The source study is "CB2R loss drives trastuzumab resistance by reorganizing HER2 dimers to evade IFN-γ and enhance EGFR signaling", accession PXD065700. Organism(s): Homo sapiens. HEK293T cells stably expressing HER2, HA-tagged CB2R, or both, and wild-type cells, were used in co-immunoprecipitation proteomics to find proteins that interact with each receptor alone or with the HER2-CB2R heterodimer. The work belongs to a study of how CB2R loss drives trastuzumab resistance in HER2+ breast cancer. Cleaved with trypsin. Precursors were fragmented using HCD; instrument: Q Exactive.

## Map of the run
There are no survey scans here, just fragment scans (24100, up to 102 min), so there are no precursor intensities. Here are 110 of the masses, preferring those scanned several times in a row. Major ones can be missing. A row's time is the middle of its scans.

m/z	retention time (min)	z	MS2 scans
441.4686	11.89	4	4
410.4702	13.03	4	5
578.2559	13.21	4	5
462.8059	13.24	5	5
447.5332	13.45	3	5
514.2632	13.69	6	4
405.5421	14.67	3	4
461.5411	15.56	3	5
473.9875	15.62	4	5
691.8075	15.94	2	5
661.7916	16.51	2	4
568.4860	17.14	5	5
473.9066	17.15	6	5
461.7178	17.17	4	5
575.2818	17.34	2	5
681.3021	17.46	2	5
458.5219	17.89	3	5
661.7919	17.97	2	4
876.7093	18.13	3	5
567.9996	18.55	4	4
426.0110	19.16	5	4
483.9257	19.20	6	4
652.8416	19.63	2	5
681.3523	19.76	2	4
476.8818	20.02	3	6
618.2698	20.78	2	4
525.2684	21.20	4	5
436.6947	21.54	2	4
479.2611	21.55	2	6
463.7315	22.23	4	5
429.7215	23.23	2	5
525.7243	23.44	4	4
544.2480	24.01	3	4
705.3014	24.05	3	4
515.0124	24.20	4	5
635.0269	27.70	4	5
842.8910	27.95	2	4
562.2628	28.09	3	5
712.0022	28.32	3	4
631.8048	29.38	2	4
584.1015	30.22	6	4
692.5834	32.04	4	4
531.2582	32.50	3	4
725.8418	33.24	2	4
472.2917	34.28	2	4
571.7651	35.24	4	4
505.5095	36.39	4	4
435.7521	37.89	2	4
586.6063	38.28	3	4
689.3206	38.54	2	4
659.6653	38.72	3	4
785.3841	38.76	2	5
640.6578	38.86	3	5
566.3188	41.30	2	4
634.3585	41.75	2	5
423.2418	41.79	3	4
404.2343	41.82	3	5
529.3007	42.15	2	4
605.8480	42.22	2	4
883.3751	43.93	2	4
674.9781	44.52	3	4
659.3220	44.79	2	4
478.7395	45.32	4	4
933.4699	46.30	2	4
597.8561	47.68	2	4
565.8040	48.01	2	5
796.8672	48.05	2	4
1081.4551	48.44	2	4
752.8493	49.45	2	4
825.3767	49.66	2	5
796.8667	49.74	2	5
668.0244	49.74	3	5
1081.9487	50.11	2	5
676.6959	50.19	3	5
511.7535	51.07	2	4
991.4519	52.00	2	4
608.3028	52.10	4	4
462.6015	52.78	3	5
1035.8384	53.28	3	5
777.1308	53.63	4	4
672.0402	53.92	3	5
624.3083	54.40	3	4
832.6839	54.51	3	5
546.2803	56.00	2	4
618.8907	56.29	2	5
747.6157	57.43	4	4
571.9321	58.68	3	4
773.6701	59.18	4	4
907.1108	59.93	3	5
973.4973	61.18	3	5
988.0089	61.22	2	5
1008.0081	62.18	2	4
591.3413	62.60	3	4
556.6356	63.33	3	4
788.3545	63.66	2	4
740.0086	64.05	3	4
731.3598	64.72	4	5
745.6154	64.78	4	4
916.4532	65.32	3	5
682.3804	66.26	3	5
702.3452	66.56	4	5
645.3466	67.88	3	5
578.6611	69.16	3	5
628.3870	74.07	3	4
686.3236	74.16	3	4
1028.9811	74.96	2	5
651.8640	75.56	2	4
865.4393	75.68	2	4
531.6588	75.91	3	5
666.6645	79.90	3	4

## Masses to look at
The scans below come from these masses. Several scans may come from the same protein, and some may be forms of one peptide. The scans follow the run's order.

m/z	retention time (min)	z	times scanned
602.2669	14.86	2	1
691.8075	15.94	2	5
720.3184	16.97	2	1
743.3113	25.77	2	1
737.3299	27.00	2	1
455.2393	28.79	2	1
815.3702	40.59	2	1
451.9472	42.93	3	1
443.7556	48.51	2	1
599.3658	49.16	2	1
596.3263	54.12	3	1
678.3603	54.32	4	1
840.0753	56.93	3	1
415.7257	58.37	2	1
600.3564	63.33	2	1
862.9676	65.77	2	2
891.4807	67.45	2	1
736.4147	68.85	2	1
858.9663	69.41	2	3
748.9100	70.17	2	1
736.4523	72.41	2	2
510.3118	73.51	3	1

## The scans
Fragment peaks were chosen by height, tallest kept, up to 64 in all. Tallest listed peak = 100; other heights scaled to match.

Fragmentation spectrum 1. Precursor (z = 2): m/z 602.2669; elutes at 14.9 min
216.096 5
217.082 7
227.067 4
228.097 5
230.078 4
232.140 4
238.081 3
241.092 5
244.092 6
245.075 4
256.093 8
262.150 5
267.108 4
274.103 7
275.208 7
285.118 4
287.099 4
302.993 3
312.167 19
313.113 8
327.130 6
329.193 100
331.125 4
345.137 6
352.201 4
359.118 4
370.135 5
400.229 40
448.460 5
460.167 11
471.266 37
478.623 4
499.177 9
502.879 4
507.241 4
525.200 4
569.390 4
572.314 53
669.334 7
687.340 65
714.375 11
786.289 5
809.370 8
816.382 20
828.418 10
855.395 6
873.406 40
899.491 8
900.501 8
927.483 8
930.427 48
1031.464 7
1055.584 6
Hits:
#1 GDTGGEDTAAPGR (0.99)
From: dCTP pyrophosphatase 1 (DCTPP1, Q9H773)
Annotated peaks: internal TGG = 216.10; internal DT = 217.08; internal ED-H2O = 227.07; y2 = 232.14; internal GGE = 244.09; internal ED = 245.08; b3-H2O = 256.09; b3 = 274.10; y3-NH3 = 312.17; b4-H2O = 313.11; y3 = 329.19; b4 = 331.13; internal TGGE = 345.14; internal GGED = 359.12; b5-H2O = 370.14; y4 = 400.23; y5 = 471.27; b6-H2O = 499.18; y6 = 572.31; y7-H2O = 669.33; y7 = 687.34; b9-H2O = 786.29; y8 = 816.38; y9-H2O = 855.40; y9 = 873.41; y10 = 930.43; y11 = 1031.46
Probable second peptide in the scan: LRSEIDNVKK, charge 2, m/z 601.35; its peaks: y2 = 275.21; b6 = 714.38; b7 = 828.42; b8 = 927.48; b9 = 1055.58

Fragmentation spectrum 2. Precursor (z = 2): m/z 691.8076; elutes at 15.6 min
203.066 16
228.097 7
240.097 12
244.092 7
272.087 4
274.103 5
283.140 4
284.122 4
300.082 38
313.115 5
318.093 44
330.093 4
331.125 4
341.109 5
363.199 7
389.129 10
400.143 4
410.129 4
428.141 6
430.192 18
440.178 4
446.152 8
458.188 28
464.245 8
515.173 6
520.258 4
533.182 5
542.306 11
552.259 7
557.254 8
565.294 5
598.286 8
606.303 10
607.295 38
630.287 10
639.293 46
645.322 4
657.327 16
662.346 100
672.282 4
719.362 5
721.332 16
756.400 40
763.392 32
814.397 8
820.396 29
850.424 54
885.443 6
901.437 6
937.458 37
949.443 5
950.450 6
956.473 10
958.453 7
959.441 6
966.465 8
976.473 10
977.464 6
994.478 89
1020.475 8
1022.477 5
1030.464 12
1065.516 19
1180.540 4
Hits:
#1 DSDAGSSTPTTSTR (0.99)
From: SWI/SNF-related matrix-associated actin-dependent regulator of chromatin subfamily A member 4 (SMARCA4, P51532)
Annotated peaks: b2 = 203.07; internal DAG = 244.09; internal SDA = 274.10; b3-H2O = 300.08; b3 = 318.09; internal SDAG = 331.13; y3 = 363.20; b4 = 389.13; b5-H2O = 428.14; b5 = 446.15; y4 = 464.25; b6-H2O = 515.17; b6 = 533.18; y5 = 565.29; y6-NH3 = 645.32; y6 = 662.35; y7 = 763.39; y8 = 850.42; y9 = 937.46; y10-H2O = 976.47; y10 = 994.48; y11 = 1065.52; y12 = 1180.54

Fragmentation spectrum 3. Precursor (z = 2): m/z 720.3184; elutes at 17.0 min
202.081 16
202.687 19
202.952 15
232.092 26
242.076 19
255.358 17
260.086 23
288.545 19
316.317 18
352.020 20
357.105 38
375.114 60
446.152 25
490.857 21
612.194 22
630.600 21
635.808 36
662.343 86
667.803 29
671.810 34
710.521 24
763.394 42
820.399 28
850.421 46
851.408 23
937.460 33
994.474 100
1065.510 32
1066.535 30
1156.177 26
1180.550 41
Compared with scan 2, the neutral mass is about 57.02 Da heavier. Recurring here: scan 2's y6, y7, y8, y9, y10, y11 and y12. Moved by the same mass: scan 2's b2 to 260.09, b3 to 375.11, b4 to 446.15.
Hits:
#1 (cam)-DSDAGSSTPTTSTR (0.70)
From: SWI/SNF-related matrix-associated actin-dependent regulator of chromatin subfamily A member 4 (SMARCA4, P51532), if the peptide is right
Annotated peaks: a2 = 232.09; b2-H2O = 242.08; b2 = 260.09; b3-H2O = 357.11; b3 = 375.11; b4 = 446.15; y6 = 662.34; y7 = 763.39; y8 = 850.42; y9 = 937.46; y10 = 994.47; y11 = 1065.51; y12 = 1180.55

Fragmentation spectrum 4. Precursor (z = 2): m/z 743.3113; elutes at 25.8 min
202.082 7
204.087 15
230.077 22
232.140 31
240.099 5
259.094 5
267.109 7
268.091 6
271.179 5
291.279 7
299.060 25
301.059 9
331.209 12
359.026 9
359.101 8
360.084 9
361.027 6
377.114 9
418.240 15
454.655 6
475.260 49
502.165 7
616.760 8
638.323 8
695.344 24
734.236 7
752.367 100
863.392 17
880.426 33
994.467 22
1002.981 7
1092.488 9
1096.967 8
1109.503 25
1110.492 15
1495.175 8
Hits:
#1 (cam)-DGM(ox)DNQGGYGSVGR (0.65)
#2 D(cam)GM(ox)DNQGGYGSVGR (0.10)
From: Heterogeneous nuclear ribonucleoprotein H3 (HNRNPH3, P31942), if the peptide is right
Annotated peaks (first sequence): a2 = 202.08; b2 = 230.08; y2 = 232.14; y3 = 331.21; b3-H2O = 359.10; b3 = 377.11; y4 = 418.24; y5 = 475.26; y6 = 638.32; y7 = 695.34; b6 = 734.24; y8 = 752.37; y9-NH3 = 863.39; y9 = 880.43; y10 = 994.47; y11 = 1109.50

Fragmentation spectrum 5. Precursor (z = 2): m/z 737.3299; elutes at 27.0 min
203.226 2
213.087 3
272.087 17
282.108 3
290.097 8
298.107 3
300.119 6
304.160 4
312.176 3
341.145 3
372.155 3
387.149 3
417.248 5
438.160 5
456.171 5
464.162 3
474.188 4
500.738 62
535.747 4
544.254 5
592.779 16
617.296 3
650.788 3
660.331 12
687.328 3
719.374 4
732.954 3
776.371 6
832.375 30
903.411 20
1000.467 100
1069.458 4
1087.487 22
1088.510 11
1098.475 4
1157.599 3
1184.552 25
Hits:
#1 SSDPSPAGDNEIER (0.99)
From: Protein phosphatase EYA2 (EYA2, O00167)
Annotated peaks: internal DP = 213.09; b3-H2O = 272.09; internal SDP-H2O = 282.11; b3 = 290.10; internal SDP = 300.12; y2 = 304.16; internal PAGD = 341.15; b4 = 387.15; y3 = 417.25; b5-H2O = 456.17; b5 = 474.19; y9++ = 500.74; y10-NH3++ = 535.75; y10++ = 544.25; y11++ = 592.78; y5 = 660.33; y7 = 832.38; y8 = 903.41; y9 = 1000.47; y10 = 1087.49; y11 = 1184.55

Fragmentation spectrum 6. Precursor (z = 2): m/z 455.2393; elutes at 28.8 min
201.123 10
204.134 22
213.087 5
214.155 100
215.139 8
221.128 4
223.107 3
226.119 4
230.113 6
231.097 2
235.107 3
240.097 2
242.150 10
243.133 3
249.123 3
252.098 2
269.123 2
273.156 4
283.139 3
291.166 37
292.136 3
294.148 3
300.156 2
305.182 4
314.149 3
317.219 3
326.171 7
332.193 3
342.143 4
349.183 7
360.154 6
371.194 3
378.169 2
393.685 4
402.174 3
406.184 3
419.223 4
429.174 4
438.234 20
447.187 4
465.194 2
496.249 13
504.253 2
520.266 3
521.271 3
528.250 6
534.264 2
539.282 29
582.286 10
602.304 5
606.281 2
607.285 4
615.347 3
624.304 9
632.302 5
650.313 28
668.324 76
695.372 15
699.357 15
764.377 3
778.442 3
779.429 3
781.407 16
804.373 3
Hits:
#1 (cam)-AIETFSGK (0.90)
From: Insulin-like growth factor 2 mRNA-binding protein 1 (IGF2BP1, Q9NZI8)
Annotated peaks: y2 = 204.13; internal ET-H2O = 213.09; a2 = 214.16; internal IE-CO = 215.14; internal TF-CO = 221.13; internal ET = 231.10; internal FS = 235.11; b2 = 242.15; internal IE = 243.13; internal TF = 249.12; y3-H2O = 273.16; y3 = 291.17; b3 = 371.19; y4 = 438.23; internal ETFS = 465.19; y5-H2O = 521.27; y5 = 539.28; y6-H2O = 650.31; y6 = 668.32; y7-NH3 = 764.38; y7 = 781.41

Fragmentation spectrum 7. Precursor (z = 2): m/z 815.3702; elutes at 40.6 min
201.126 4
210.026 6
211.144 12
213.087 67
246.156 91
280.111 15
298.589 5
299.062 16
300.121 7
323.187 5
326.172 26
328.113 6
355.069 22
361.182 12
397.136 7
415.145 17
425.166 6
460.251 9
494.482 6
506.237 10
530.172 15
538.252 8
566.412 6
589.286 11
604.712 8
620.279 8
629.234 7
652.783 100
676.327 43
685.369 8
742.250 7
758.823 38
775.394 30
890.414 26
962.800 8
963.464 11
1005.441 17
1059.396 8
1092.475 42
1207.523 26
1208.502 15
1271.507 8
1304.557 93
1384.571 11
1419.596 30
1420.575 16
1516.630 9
Hits:
#1 IPDPDSDDVSEVDAR (0.99)
From: SWI/SNF-related matrix-associated actin-dependent regulator of chromatin subfamily A member 4 (SMARCA4, P51532)
Annotated peaks: b2 = 211.14; internal PD = 213.09; y2 = 246.16; internal PDS = 300.12; b3 = 326.17; internal DPD = 328.11; y3 = 361.18; internal DPDS = 415.15; internal PDPD = 425.17; y4 = 460.25; internal PDSDD = 530.17; b5 = 538.25; y5 = 589.29; y12++ = 652.78; y6 = 676.33; y14++ = 758.82; y7 = 775.39; y8 = 890.41; y9 = 1005.44; y10 = 1092.48; y11 = 1207.52; y12 = 1304.56; b13 = 1384.57; y13 = 1419.60; y14 = 1516.63

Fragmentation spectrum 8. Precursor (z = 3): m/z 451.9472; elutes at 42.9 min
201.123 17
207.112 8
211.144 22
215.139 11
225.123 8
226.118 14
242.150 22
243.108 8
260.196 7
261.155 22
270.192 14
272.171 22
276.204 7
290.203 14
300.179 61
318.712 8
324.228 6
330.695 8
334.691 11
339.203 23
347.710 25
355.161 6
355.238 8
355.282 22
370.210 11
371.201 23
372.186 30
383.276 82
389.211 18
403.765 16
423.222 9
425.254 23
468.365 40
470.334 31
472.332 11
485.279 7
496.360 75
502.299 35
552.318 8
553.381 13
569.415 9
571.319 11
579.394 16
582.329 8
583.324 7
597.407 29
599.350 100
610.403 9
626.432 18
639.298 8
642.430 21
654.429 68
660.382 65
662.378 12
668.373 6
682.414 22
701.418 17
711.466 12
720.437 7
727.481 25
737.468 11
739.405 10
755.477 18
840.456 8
Hits:
#1 RILLTGTPLQNK (0.50)
#2 RLLLTGTPLQNK (0.50)
From: SWI/SNF-related matrix-associated actin-dependent regulator of chromatin subfamily A member 4 (SMARCA4, P51532) (or a close relative)
Annotated peaks (first sequence): internal PL = 211.14; internal LT = 215.14; internal LQ = 242.15; internal QN = 243.11; y2 = 261.16; b2 = 270.19; b5-H2O++ = 290.20; y5++ = 300.18; b6-H2O++ = 318.71; internal PLQ = 339.20; a3 = 355.28; y7-H2O++ = 370.21; y3-H2O = 371.20; y3-NH3 = 372.19; b3 = 383.28; y3 = 389.21; a4 = 468.37; b4 = 496.36; y4 = 502.30; a5 = 569.42; b5-H2O = 579.39; y5-NH3 = 582.33; b5 = 597.41; y5 = 599.35; a6 = 626.43; b6 = 654.43; a7 = 727.48; b7-H2O = 737.47; y7-H2O = 739.41; b7 = 755.48; y8-H2O = 840.46

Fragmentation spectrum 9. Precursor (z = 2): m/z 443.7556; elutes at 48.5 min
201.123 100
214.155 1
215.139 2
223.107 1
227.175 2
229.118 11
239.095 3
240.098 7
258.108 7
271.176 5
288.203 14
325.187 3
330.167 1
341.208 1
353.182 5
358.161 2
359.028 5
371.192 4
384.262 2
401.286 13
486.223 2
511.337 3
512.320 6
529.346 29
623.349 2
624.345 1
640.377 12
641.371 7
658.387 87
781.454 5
Hits:
#1 DIEQIIR (0.98)
From: NF-kappa-B-repressing factor (NKRF, O15226)
Annotated peaks: a2 = 201.12; internal II = 227.18; b2 = 229.12; internal EQ-H2O = 240.10; internal EQ = 258.11; y2-NH3 = 271.18; y2 = 288.20; a3 = 330.17; internal IEQ-H2O = 353.18; b3 = 358.16; internal IEQ = 371.19; y3-NH3 = 384.26; y3 = 401.29; b4 = 486.22; y4-H2O = 511.34; y4-NH3 = 512.32; y4 = 529.35; y5-H2O = 640.38; y5 = 658.39

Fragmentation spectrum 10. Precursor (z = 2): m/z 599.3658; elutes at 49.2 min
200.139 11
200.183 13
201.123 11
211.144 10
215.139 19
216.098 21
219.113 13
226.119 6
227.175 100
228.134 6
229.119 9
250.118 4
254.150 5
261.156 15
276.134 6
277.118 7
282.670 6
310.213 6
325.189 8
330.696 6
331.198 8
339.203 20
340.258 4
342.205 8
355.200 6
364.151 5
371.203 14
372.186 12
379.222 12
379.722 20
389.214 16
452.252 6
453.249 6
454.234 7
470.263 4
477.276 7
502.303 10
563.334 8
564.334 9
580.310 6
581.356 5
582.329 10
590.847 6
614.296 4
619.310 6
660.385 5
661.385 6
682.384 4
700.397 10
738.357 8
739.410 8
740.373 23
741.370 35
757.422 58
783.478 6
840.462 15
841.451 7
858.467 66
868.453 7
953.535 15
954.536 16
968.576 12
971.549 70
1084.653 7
Hits:
#1 ILLTGTPLQNK (0.50)
#2 LLLTGTPLQNK (0.50)
From: SWI/SNF-related matrix-associated actin-dependent regulator of chromatin subfamily A member 4 (SMARCA4, P51532) (or a close relative)
Annotated peaks (first sequence): internal PL = 211.14; internal LT = 215.14; b2 = 227.18; y2 = 261.16; internal PLQ = 339.20; b3 = 340.26; y3-H2O = 371.20; y3-NH3 = 372.19; y3 = 389.21; y9-H2O++ = 477.28; y4 = 502.30; y5-NH3 = 582.33; p-NH3++ = 590.85; y6-H2O = 682.38; y6 = 700.40; y7-H2O = 739.41; y7 = 757.42; y8-H2O = 840.46; y8-NH3 = 841.45; y8 = 858.47; y9-H2O = 953.54; y9-NH3 = 954.54; y9 = 971.55

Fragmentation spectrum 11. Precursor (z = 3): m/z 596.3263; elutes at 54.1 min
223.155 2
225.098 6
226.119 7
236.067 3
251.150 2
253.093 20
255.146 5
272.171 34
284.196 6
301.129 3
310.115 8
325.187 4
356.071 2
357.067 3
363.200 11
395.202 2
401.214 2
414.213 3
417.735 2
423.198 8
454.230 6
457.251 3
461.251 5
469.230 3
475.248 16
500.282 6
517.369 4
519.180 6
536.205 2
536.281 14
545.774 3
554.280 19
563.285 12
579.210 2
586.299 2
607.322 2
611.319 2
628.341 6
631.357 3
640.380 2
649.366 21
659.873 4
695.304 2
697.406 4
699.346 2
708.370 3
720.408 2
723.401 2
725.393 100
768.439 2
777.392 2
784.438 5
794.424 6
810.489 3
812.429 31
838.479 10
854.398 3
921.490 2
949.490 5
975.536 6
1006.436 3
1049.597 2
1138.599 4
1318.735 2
Hits:
#1 DHGLLIYHIPQVEPR (0.99)
From: Small ribosomal subunit protein mS40 (MRPS18B, Q9Y676)
Annotated peaks: internal HI-CO = 223.16; a2 = 225.10; internal PQ = 226.12; internal HI = 251.15; b2 = 253.09; y2-NH3 = 255.15; y2 = 272.17; internal GLL = 284.20; internal YH = 301.13; b3 = 310.12; b6++ = 325.19; y6++ = 363.20; a4 = 395.20; y3 = 401.21; internal IYH = 414.21; b4 = 423.20; internal PQVE = 454.23; b8++ = 475.25; y4 = 500.28; b5 = 536.28; y5-NH3 = 611.32; y5 = 628.34; b6-H2O = 631.36; b6 = 649.37; y6-NH3 = 708.37; y6 = 725.39; a7 = 784.44; b7-H2O = 794.42; b7 = 812.43; y7 = 838.48; a8 = 921.49; b8 = 949.49; y8 = 975.54; y9 = 1138.60

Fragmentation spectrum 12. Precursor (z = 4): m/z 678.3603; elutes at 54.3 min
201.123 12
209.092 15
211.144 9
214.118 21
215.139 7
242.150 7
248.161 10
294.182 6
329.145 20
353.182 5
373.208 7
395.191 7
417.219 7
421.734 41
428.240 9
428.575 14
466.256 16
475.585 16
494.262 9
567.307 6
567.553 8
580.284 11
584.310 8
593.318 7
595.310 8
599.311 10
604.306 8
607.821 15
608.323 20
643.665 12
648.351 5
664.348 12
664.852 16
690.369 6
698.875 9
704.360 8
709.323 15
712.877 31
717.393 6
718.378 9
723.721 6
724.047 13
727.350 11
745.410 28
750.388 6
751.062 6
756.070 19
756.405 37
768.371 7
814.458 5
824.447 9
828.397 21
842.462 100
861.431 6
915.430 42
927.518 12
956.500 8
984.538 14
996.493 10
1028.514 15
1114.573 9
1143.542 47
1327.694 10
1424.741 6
Hits:
#1 (cam)-EPLPPIQQHIWNMLNPPAEVTTK (0.20)
#2 EPLPPIQQH(cam)IWNMLNPPAEVTTK (0.05)
From: X-ray repair cross-complementing protein 5 (XRCC5, P13010), if the peptide is right
Annotated peaks (first sequence): y2 = 248.16; y7++ = 373.21; internal PPAE = 395.19; y8++ = 421.73; b4 = 494.26; y15+++ = 584.31; internal PPAEVT = 595.31; y6 = 648.35; b11++ = 698.88; y7 = 745.41; y8-H2O = 824.45; y8 = 842.46; y9 = 956.50

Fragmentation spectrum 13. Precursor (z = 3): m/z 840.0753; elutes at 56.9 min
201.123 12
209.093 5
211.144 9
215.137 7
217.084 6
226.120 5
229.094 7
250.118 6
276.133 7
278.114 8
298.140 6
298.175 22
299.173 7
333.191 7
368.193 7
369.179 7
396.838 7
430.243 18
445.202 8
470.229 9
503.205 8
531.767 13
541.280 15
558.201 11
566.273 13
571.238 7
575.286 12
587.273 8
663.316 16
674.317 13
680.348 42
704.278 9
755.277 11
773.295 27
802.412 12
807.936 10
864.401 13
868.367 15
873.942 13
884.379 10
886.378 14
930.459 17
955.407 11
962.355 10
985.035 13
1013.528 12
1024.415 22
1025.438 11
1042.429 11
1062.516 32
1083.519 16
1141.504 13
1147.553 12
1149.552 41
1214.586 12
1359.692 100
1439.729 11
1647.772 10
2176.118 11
Hits:
#1 (cam)-APSEEDSLSSVPISPYKDEPWK (0.70)
From: Small ribosomal subunit protein mS40 (MRPS18B, Q9Y676), if the peptide is right
Annotated peaks: internal SL = 201.12; internal PI = 211.14; internal SE = 217.08; b2 = 226.12; internal PIS = 298.18; y2 = 333.19; y3 = 430.24; y8++ = 531.77; y4-H2O = 541.28; internal PSEED = 558.20; y9-H2O++ = 566.27; b5 = 571.24; y9++ = 575.29; y5 = 674.32; y11++ = 680.35; b7-H2O = 755.28; b7 = 773.30; y6 = 802.41; b8-H2O = 868.37; b8 = 886.38; b9-H2O = 955.41; b10-H2O = 1042.43; y8 = 1062.52; b11-H2O = 1141.50; y9 = 1149.55; y11 = 1359.69

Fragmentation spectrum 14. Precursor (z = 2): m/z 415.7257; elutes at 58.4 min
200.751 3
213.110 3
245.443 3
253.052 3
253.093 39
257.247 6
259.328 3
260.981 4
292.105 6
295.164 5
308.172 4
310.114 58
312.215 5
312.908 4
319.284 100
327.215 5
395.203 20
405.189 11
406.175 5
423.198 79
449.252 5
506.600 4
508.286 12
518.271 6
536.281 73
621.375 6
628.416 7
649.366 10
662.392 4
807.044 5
Compared with scan 11, this peptide measures about 956.52 Da lighter. Recurring here: scan 11's b2, b3, b4, b5 and b6.
Hits:
#1 DHGLLIY (0.98)
From: Small ribosomal subunit protein mS40 (MRPS18B, Q9Y676)
Annotated peaks: b2 = 253.09; b3-H2O = 292.11; y2 = 295.16; internal HGL = 308.17; b3 = 310.11; a4 = 395.20; b4-H2O = 405.19; b4 = 423.20; a5 = 508.29; b5-H2O = 518.27; b5 = 536.28; a6 = 621.38; b6 = 649.37

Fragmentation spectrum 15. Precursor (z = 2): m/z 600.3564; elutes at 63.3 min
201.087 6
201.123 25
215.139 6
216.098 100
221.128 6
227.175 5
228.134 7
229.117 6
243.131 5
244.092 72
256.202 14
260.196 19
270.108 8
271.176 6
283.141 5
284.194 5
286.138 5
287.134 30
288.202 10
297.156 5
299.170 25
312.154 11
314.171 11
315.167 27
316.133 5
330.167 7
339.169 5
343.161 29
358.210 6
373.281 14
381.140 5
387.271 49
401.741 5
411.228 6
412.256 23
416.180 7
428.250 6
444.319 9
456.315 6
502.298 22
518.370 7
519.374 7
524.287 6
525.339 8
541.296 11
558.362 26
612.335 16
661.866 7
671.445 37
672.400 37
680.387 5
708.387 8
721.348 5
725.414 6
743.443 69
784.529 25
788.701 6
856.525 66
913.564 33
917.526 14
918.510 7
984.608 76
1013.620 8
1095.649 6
Hits:
#1 SQAEIINALLK (0.99)
From: HEAT repeat-containing protein 3 (HEATR3, Q7Z4Q2)
Annotated peaks: b2 = 216.10; y2 = 260.20; b3-NH3 = 270.11; b3 = 287.13; internal INA = 299.17; internal AEI = 314.17; y3 = 373.28; internal IINA = 412.26; b4 = 416.18; y4 = 444.32; y5 = 558.36; y6 = 671.45; y7 = 784.53; y8 = 913.56; y9 = 984.61; y10-NH3 = 1095.65

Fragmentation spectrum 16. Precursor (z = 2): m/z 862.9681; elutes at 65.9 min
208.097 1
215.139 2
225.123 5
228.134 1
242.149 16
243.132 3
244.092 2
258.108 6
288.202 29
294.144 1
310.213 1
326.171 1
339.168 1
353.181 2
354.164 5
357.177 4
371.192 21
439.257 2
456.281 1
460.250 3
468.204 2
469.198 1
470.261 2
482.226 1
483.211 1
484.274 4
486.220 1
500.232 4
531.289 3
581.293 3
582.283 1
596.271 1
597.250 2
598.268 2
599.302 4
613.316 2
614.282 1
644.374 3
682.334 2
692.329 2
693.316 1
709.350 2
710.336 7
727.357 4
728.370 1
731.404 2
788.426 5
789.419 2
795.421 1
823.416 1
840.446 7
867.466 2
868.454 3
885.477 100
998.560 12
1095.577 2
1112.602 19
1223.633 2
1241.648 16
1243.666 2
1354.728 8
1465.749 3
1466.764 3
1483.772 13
Hits:
#1 IQELENLPGSLAGDLR (0.99)
From: SWI/SNF-related matrix-associated actin-dependent regulator of chromatin subfamily A member 4 (SMARCA4, P51532)
Annotated peaks: internal EL-CO = 215.14; b2-NH3 = 225.12; internal NL = 228.13; b2 = 242.15; internal EL = 243.13; internal EN = 244.09; internal QE = 258.11; y2 = 288.20; internal LEN-H2O = 339.17; b3-H2O = 353.18; b3-NH3 = 354.16; internal LEN = 357.18; b3 = 371.19; a4 = 456.28; y4 = 460.25; internal LENL = 470.26; b4 = 484.27; internal ELEN = 486.22; internal QELE = 500.23; y5 = 531.29; b5 = 613.32; y6 = 644.37; b6-H2O = 709.35; b6-NH3 = 710.34; b6 = 727.36; y7 = 731.40; y8 = 788.43; b7-NH3 = 823.42; b7 = 840.45; y9-H2O = 867.47; y9-NH3 = 868.45; y9 = 885.48; y10 = 998.56; y11-NH3 = 1095.58; y11 = 1112.60; y12-H2O = 1223.63; y12 = 1241.65; y13 = 1354.73; y14-H2O = 1465.75; y14-H2O M+1 = 1466.76; y14 = 1483.77

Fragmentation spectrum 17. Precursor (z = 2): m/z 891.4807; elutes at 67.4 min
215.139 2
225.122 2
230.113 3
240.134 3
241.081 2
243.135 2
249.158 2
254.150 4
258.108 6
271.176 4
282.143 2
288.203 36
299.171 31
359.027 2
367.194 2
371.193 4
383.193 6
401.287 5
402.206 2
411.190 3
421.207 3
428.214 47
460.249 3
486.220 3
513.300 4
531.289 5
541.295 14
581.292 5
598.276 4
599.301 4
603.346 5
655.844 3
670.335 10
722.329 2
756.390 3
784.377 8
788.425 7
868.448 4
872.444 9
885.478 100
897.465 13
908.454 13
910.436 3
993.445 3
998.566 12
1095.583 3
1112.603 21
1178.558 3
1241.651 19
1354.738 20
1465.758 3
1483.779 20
Against scan 16, this peptide measures about 57.03 Da heavier. Recurring here: scan 16's y5, y8, y9, y10, y11, y12, y13 and y14. Shifted by that mass: scan 16's b2 to 299.17, b3 to 428.21, b4 to 541.30, b5 to 670.34, b6 to 784.38.
Hits:
#1 (cam)-IQELENLPGSLAGDLR (0.75)
From: SWI/SNF-related matrix-associated actin-dependent regulator of chromatin subfamily A member 4 (SMARCA4, P51532), if the peptide is right
Annotated peaks: internal EL-CO = 215.14; internal EL-H2O = 225.12; internal QE-CO = 230.11; internal EL = 243.14; internal QE = 258.11; a2 = 271.18; b2-NH3 = 282.14; y2 = 288.20; b2 = 299.17; internal QEL = 371.19; b3-NH3 = 411.19; b3 = 428.21; y4 = 460.25; internal ELEN = 486.22; a4 = 513.30; y5 = 531.29; b4 = 541.30; b5 = 670.34; a6 = 756.39; b6 = 784.38; y8 = 788.43; y9-NH3 = 868.45; y9 = 885.48; b7 = 897.47; y10 = 998.57; y11-NH3 = 1095.58; y11 = 1112.60; y12 = 1241.65; y13 = 1354.74; y14-H2O = 1465.76; y14 = 1483.78

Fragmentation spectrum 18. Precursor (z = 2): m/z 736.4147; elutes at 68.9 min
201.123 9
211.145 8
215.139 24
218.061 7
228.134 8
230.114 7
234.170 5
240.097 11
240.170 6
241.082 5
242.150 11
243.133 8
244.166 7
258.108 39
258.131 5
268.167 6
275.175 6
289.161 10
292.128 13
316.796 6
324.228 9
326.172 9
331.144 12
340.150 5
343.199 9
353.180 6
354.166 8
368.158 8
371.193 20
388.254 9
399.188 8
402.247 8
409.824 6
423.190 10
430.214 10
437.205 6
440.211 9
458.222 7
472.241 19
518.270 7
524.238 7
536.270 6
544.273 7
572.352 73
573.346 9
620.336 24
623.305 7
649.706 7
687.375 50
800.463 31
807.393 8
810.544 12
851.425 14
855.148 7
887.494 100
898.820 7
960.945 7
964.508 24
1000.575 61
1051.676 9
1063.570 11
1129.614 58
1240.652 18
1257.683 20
Hits:
#1 TLQELSIDGLLNR (0.99)
From: PAX3- and PAX7-binding protein 1 (PAXBP1, Q9Y5B6)
Annotated peaks: internal LS = 201.12; b2 = 215.14; internal LN = 228.13; internal QE-CO = 230.11; internal QE-H2O = 240.10; internal LQ = 242.15; internal EL = 243.13; internal QE = 258.11; y2 = 289.16; b3-NH3 = 326.17; b3 = 343.20; internal LQE-H2O = 353.18; internal LQE = 371.19; y3 = 402.25; internal QELS = 458.22; b4 = 472.24; y5 = 572.35; y11-H2O++ = 620.34; y6 = 687.38; y7 = 800.46; y8 = 887.49; y9 = 1000.58; y10 = 1129.61; y11-NH3 = 1240.65; y11 = 1257.68

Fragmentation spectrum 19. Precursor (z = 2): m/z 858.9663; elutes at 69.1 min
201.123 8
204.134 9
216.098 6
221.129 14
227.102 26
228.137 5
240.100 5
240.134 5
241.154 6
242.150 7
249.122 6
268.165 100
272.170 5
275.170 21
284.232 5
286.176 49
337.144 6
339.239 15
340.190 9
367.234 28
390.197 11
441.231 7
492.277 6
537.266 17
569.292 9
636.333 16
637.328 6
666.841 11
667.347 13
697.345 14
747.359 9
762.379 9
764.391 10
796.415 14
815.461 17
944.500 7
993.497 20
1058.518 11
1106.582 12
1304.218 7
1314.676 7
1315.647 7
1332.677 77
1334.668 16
Hits: no reliable match

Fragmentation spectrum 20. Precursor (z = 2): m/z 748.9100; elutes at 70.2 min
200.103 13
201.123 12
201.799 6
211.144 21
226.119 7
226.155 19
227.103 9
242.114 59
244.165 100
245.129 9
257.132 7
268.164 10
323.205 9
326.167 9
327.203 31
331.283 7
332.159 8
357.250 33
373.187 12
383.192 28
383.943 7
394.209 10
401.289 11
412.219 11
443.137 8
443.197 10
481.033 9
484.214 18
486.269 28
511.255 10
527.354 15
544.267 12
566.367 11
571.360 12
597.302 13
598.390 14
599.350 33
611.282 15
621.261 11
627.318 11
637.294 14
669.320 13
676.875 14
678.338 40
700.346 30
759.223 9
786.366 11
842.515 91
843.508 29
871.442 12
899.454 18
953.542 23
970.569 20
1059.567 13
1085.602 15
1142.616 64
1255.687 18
Hits:
#1 SGPLGDQPFAGLLPK (0.99)
From: Mitochondrial mRNA pseudouridine synthase RPUSD3 (RPUSD3, Q6P087)
Annotated peaks: internal PL = 211.14; internal QP = 226.12; y2-H2O = 226.16; b3 = 242.11; y2 = 244.17; internal PF = 245.13; internal GPL = 268.16; y3 = 357.25; internal QPF = 373.19; internal PLGD = 383.19; b5-H2O = 394.21; b5 = 412.22; internal PFAGL = 486.27; y5 = 527.35; y6 = 598.39; internal PFAGLL = 599.35; b7-H2O = 637.29; y13++ = 676.88; y8 = 842.52; y9-NH3 = 953.54; y9 = 970.57; y10 = 1085.60; y11 = 1142.62; y12 = 1255.69

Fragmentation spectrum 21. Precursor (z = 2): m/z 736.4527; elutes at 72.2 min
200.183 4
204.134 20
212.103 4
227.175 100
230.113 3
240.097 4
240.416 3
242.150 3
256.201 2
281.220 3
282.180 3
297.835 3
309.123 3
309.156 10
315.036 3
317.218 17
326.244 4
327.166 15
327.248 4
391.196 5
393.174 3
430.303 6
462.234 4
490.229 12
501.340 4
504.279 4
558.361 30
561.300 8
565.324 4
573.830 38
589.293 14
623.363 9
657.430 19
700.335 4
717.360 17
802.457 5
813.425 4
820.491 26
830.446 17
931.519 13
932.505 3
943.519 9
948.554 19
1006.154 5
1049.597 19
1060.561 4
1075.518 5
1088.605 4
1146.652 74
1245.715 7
Hits:
#1 LLVPTQYVGAIIGK (0.99)
From: Insulin-like growth factor 2 mRNA-binding protein 1 (IGF2BP1, Q9NZI8)
Annotated peaks: y2 = 204.13; internal TQ-H2O = 212.10; b2 = 227.18; internal TQ = 230.11; internal GAI = 242.15; internal PTQ-H2O = 309.16; y3 = 317.22; b3 = 326.24; internal PTQ = 327.17; internal QYV = 391.20; internal TQY = 393.17; y4 = 430.30; internal PTQY = 490.23; y5 = 501.34; y6 = 558.36; y11++ = 573.83; y12++ = 623.36; y7 = 657.43; y8 = 820.49; y9-NH3 = 931.52; y9 = 948.55; y10 = 1049.60; y11 = 1146.65; y12 = 1245.72

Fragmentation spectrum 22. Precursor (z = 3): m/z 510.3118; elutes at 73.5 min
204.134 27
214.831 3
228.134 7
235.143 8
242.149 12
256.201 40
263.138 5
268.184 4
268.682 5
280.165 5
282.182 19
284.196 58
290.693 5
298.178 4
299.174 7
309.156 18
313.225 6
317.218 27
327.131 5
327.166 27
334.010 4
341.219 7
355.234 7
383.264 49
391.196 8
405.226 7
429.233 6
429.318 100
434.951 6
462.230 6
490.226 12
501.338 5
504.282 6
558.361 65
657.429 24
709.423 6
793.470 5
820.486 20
Against scan 21, the neutral mass is about 57.02 Da heavier. Recurring here: scan 21's y2, y3, y5, y6, y7 and y8. Moved by the same mass: that scan's b2 to 284.20, b3 to 383.26.
Hits:
#1 (cam)-LLVPTQYVGAIIGK (0.70)
From: Insulin-like growth factor 2 mRNA-binding protein 1 (IGF2BP1, Q9NZI8), if the peptide is right
Annotated peaks: y2 = 204.13; internal VGA = 228.13; internal YV-CO = 235.14; internal GAI = 242.15; a2 = 256.20; internal YV = 263.14; internal VPT-H2O = 280.17; b2 = 284.20; internal VPT = 298.18; internal PTQ-H2O = 309.16; y3 = 317.22; internal PTQ = 327.17; internal VGAI = 341.22; internal GAII = 355.23; b3 = 383.26; internal QYV = 391.20; internal PTQY = 490.23; y5 = 501.34; y6 = 558.36; y7 = 657.43; b6 = 709.42; y8 = 820.49

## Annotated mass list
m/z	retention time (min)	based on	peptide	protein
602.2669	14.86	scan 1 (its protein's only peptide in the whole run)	GDTGGEDTAAPGR	DCTPP1 (rests on one peptide)
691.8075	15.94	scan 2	DSDAGSSTPTTSTR	SMARCA4
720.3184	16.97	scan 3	(cam)-DSDAGSSTPTTSTR (uncertain)	SMARCA4, if the peptide is right
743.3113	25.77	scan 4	(cam)-DGM(ox)DNQGGYGSVGR (uncertain)	HNRNPH3, if the peptide is right
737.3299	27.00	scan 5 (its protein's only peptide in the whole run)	SSDPSPAGDNEIER	EYA2 (rests on one peptide)
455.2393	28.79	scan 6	(cam)-AIETFSGK	IGF2BP1
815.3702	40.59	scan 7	IPDPDSDDVSEVDAR	SMARCA4
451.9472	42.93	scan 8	RILLTGTPLQNK (I or L uncertain)	SMARCA4 (or a close relative)
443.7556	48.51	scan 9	DIEQIIR	NKRF
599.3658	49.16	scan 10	ILLTGTPLQNK (I or L uncertain)	SMARCA4 (or a close relative)
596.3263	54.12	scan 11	DHGLLIYHIPQVEPR	MRPS18B
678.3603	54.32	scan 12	(cam)-EPLPPIQQHIWNMLNPPAEVTTK (only a guess)	XRCC5, if the peptide is right
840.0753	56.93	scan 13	(cam)-APSEEDSLSSVPISPYKDEPWK (uncertain)	MRPS18B, if the peptide is right
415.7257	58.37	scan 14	DHGLLIY	MRPS18B
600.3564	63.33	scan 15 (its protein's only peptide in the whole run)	SQAEIINALLK	HEATR3 (rests on one peptide)
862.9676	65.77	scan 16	IQELENLPGSLAGDLR	SMARCA4
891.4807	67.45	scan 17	(cam)-IQELENLPGSLAGDLR (uncertain)	SMARCA4, if the peptide is right
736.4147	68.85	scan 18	TLQELSIDGLLNR	PAXBP1
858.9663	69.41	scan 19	no label	-
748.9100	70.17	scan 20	SGPLGDQPFAGLLPK	RPUSD3
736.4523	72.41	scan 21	LLVPTQYVGAIIGK	IGF2BP1
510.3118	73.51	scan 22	(cam)-LLVPTQYVGAIIGK (uncertain)	IGF2BP1, if the peptide is right

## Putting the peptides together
- Scans 2, 7, 8, 10 and 16: 5 peptides of SWI/SNF-related matrix-associated actin-dependent regulator of chromatin subfamily A member 4 (SMARCA4, P51532). These scans cover residues 382-397, 690-704, 906-917 and 1416-1429 of its 1647 residues. 2 of the peptides could also come from a close relative. Scans 3 and 17 may belong here too.
- Scans 6 and 21: 2 peptides of Insulin-like growth factor 2 mRNA-binding protein 1 (IGF2BP1, Q9NZI8). These scans cover residues 53-60 and 200-213 of its 577 residues. Scan 22 may belong here too.
- Scans 11 and 14: 2 peptides of Small ribosomal subunit protein mS40 (MRPS18B, Q9Y676). These scans cover residues 159-173 of its 258 residues. Scan 13 may belong here too.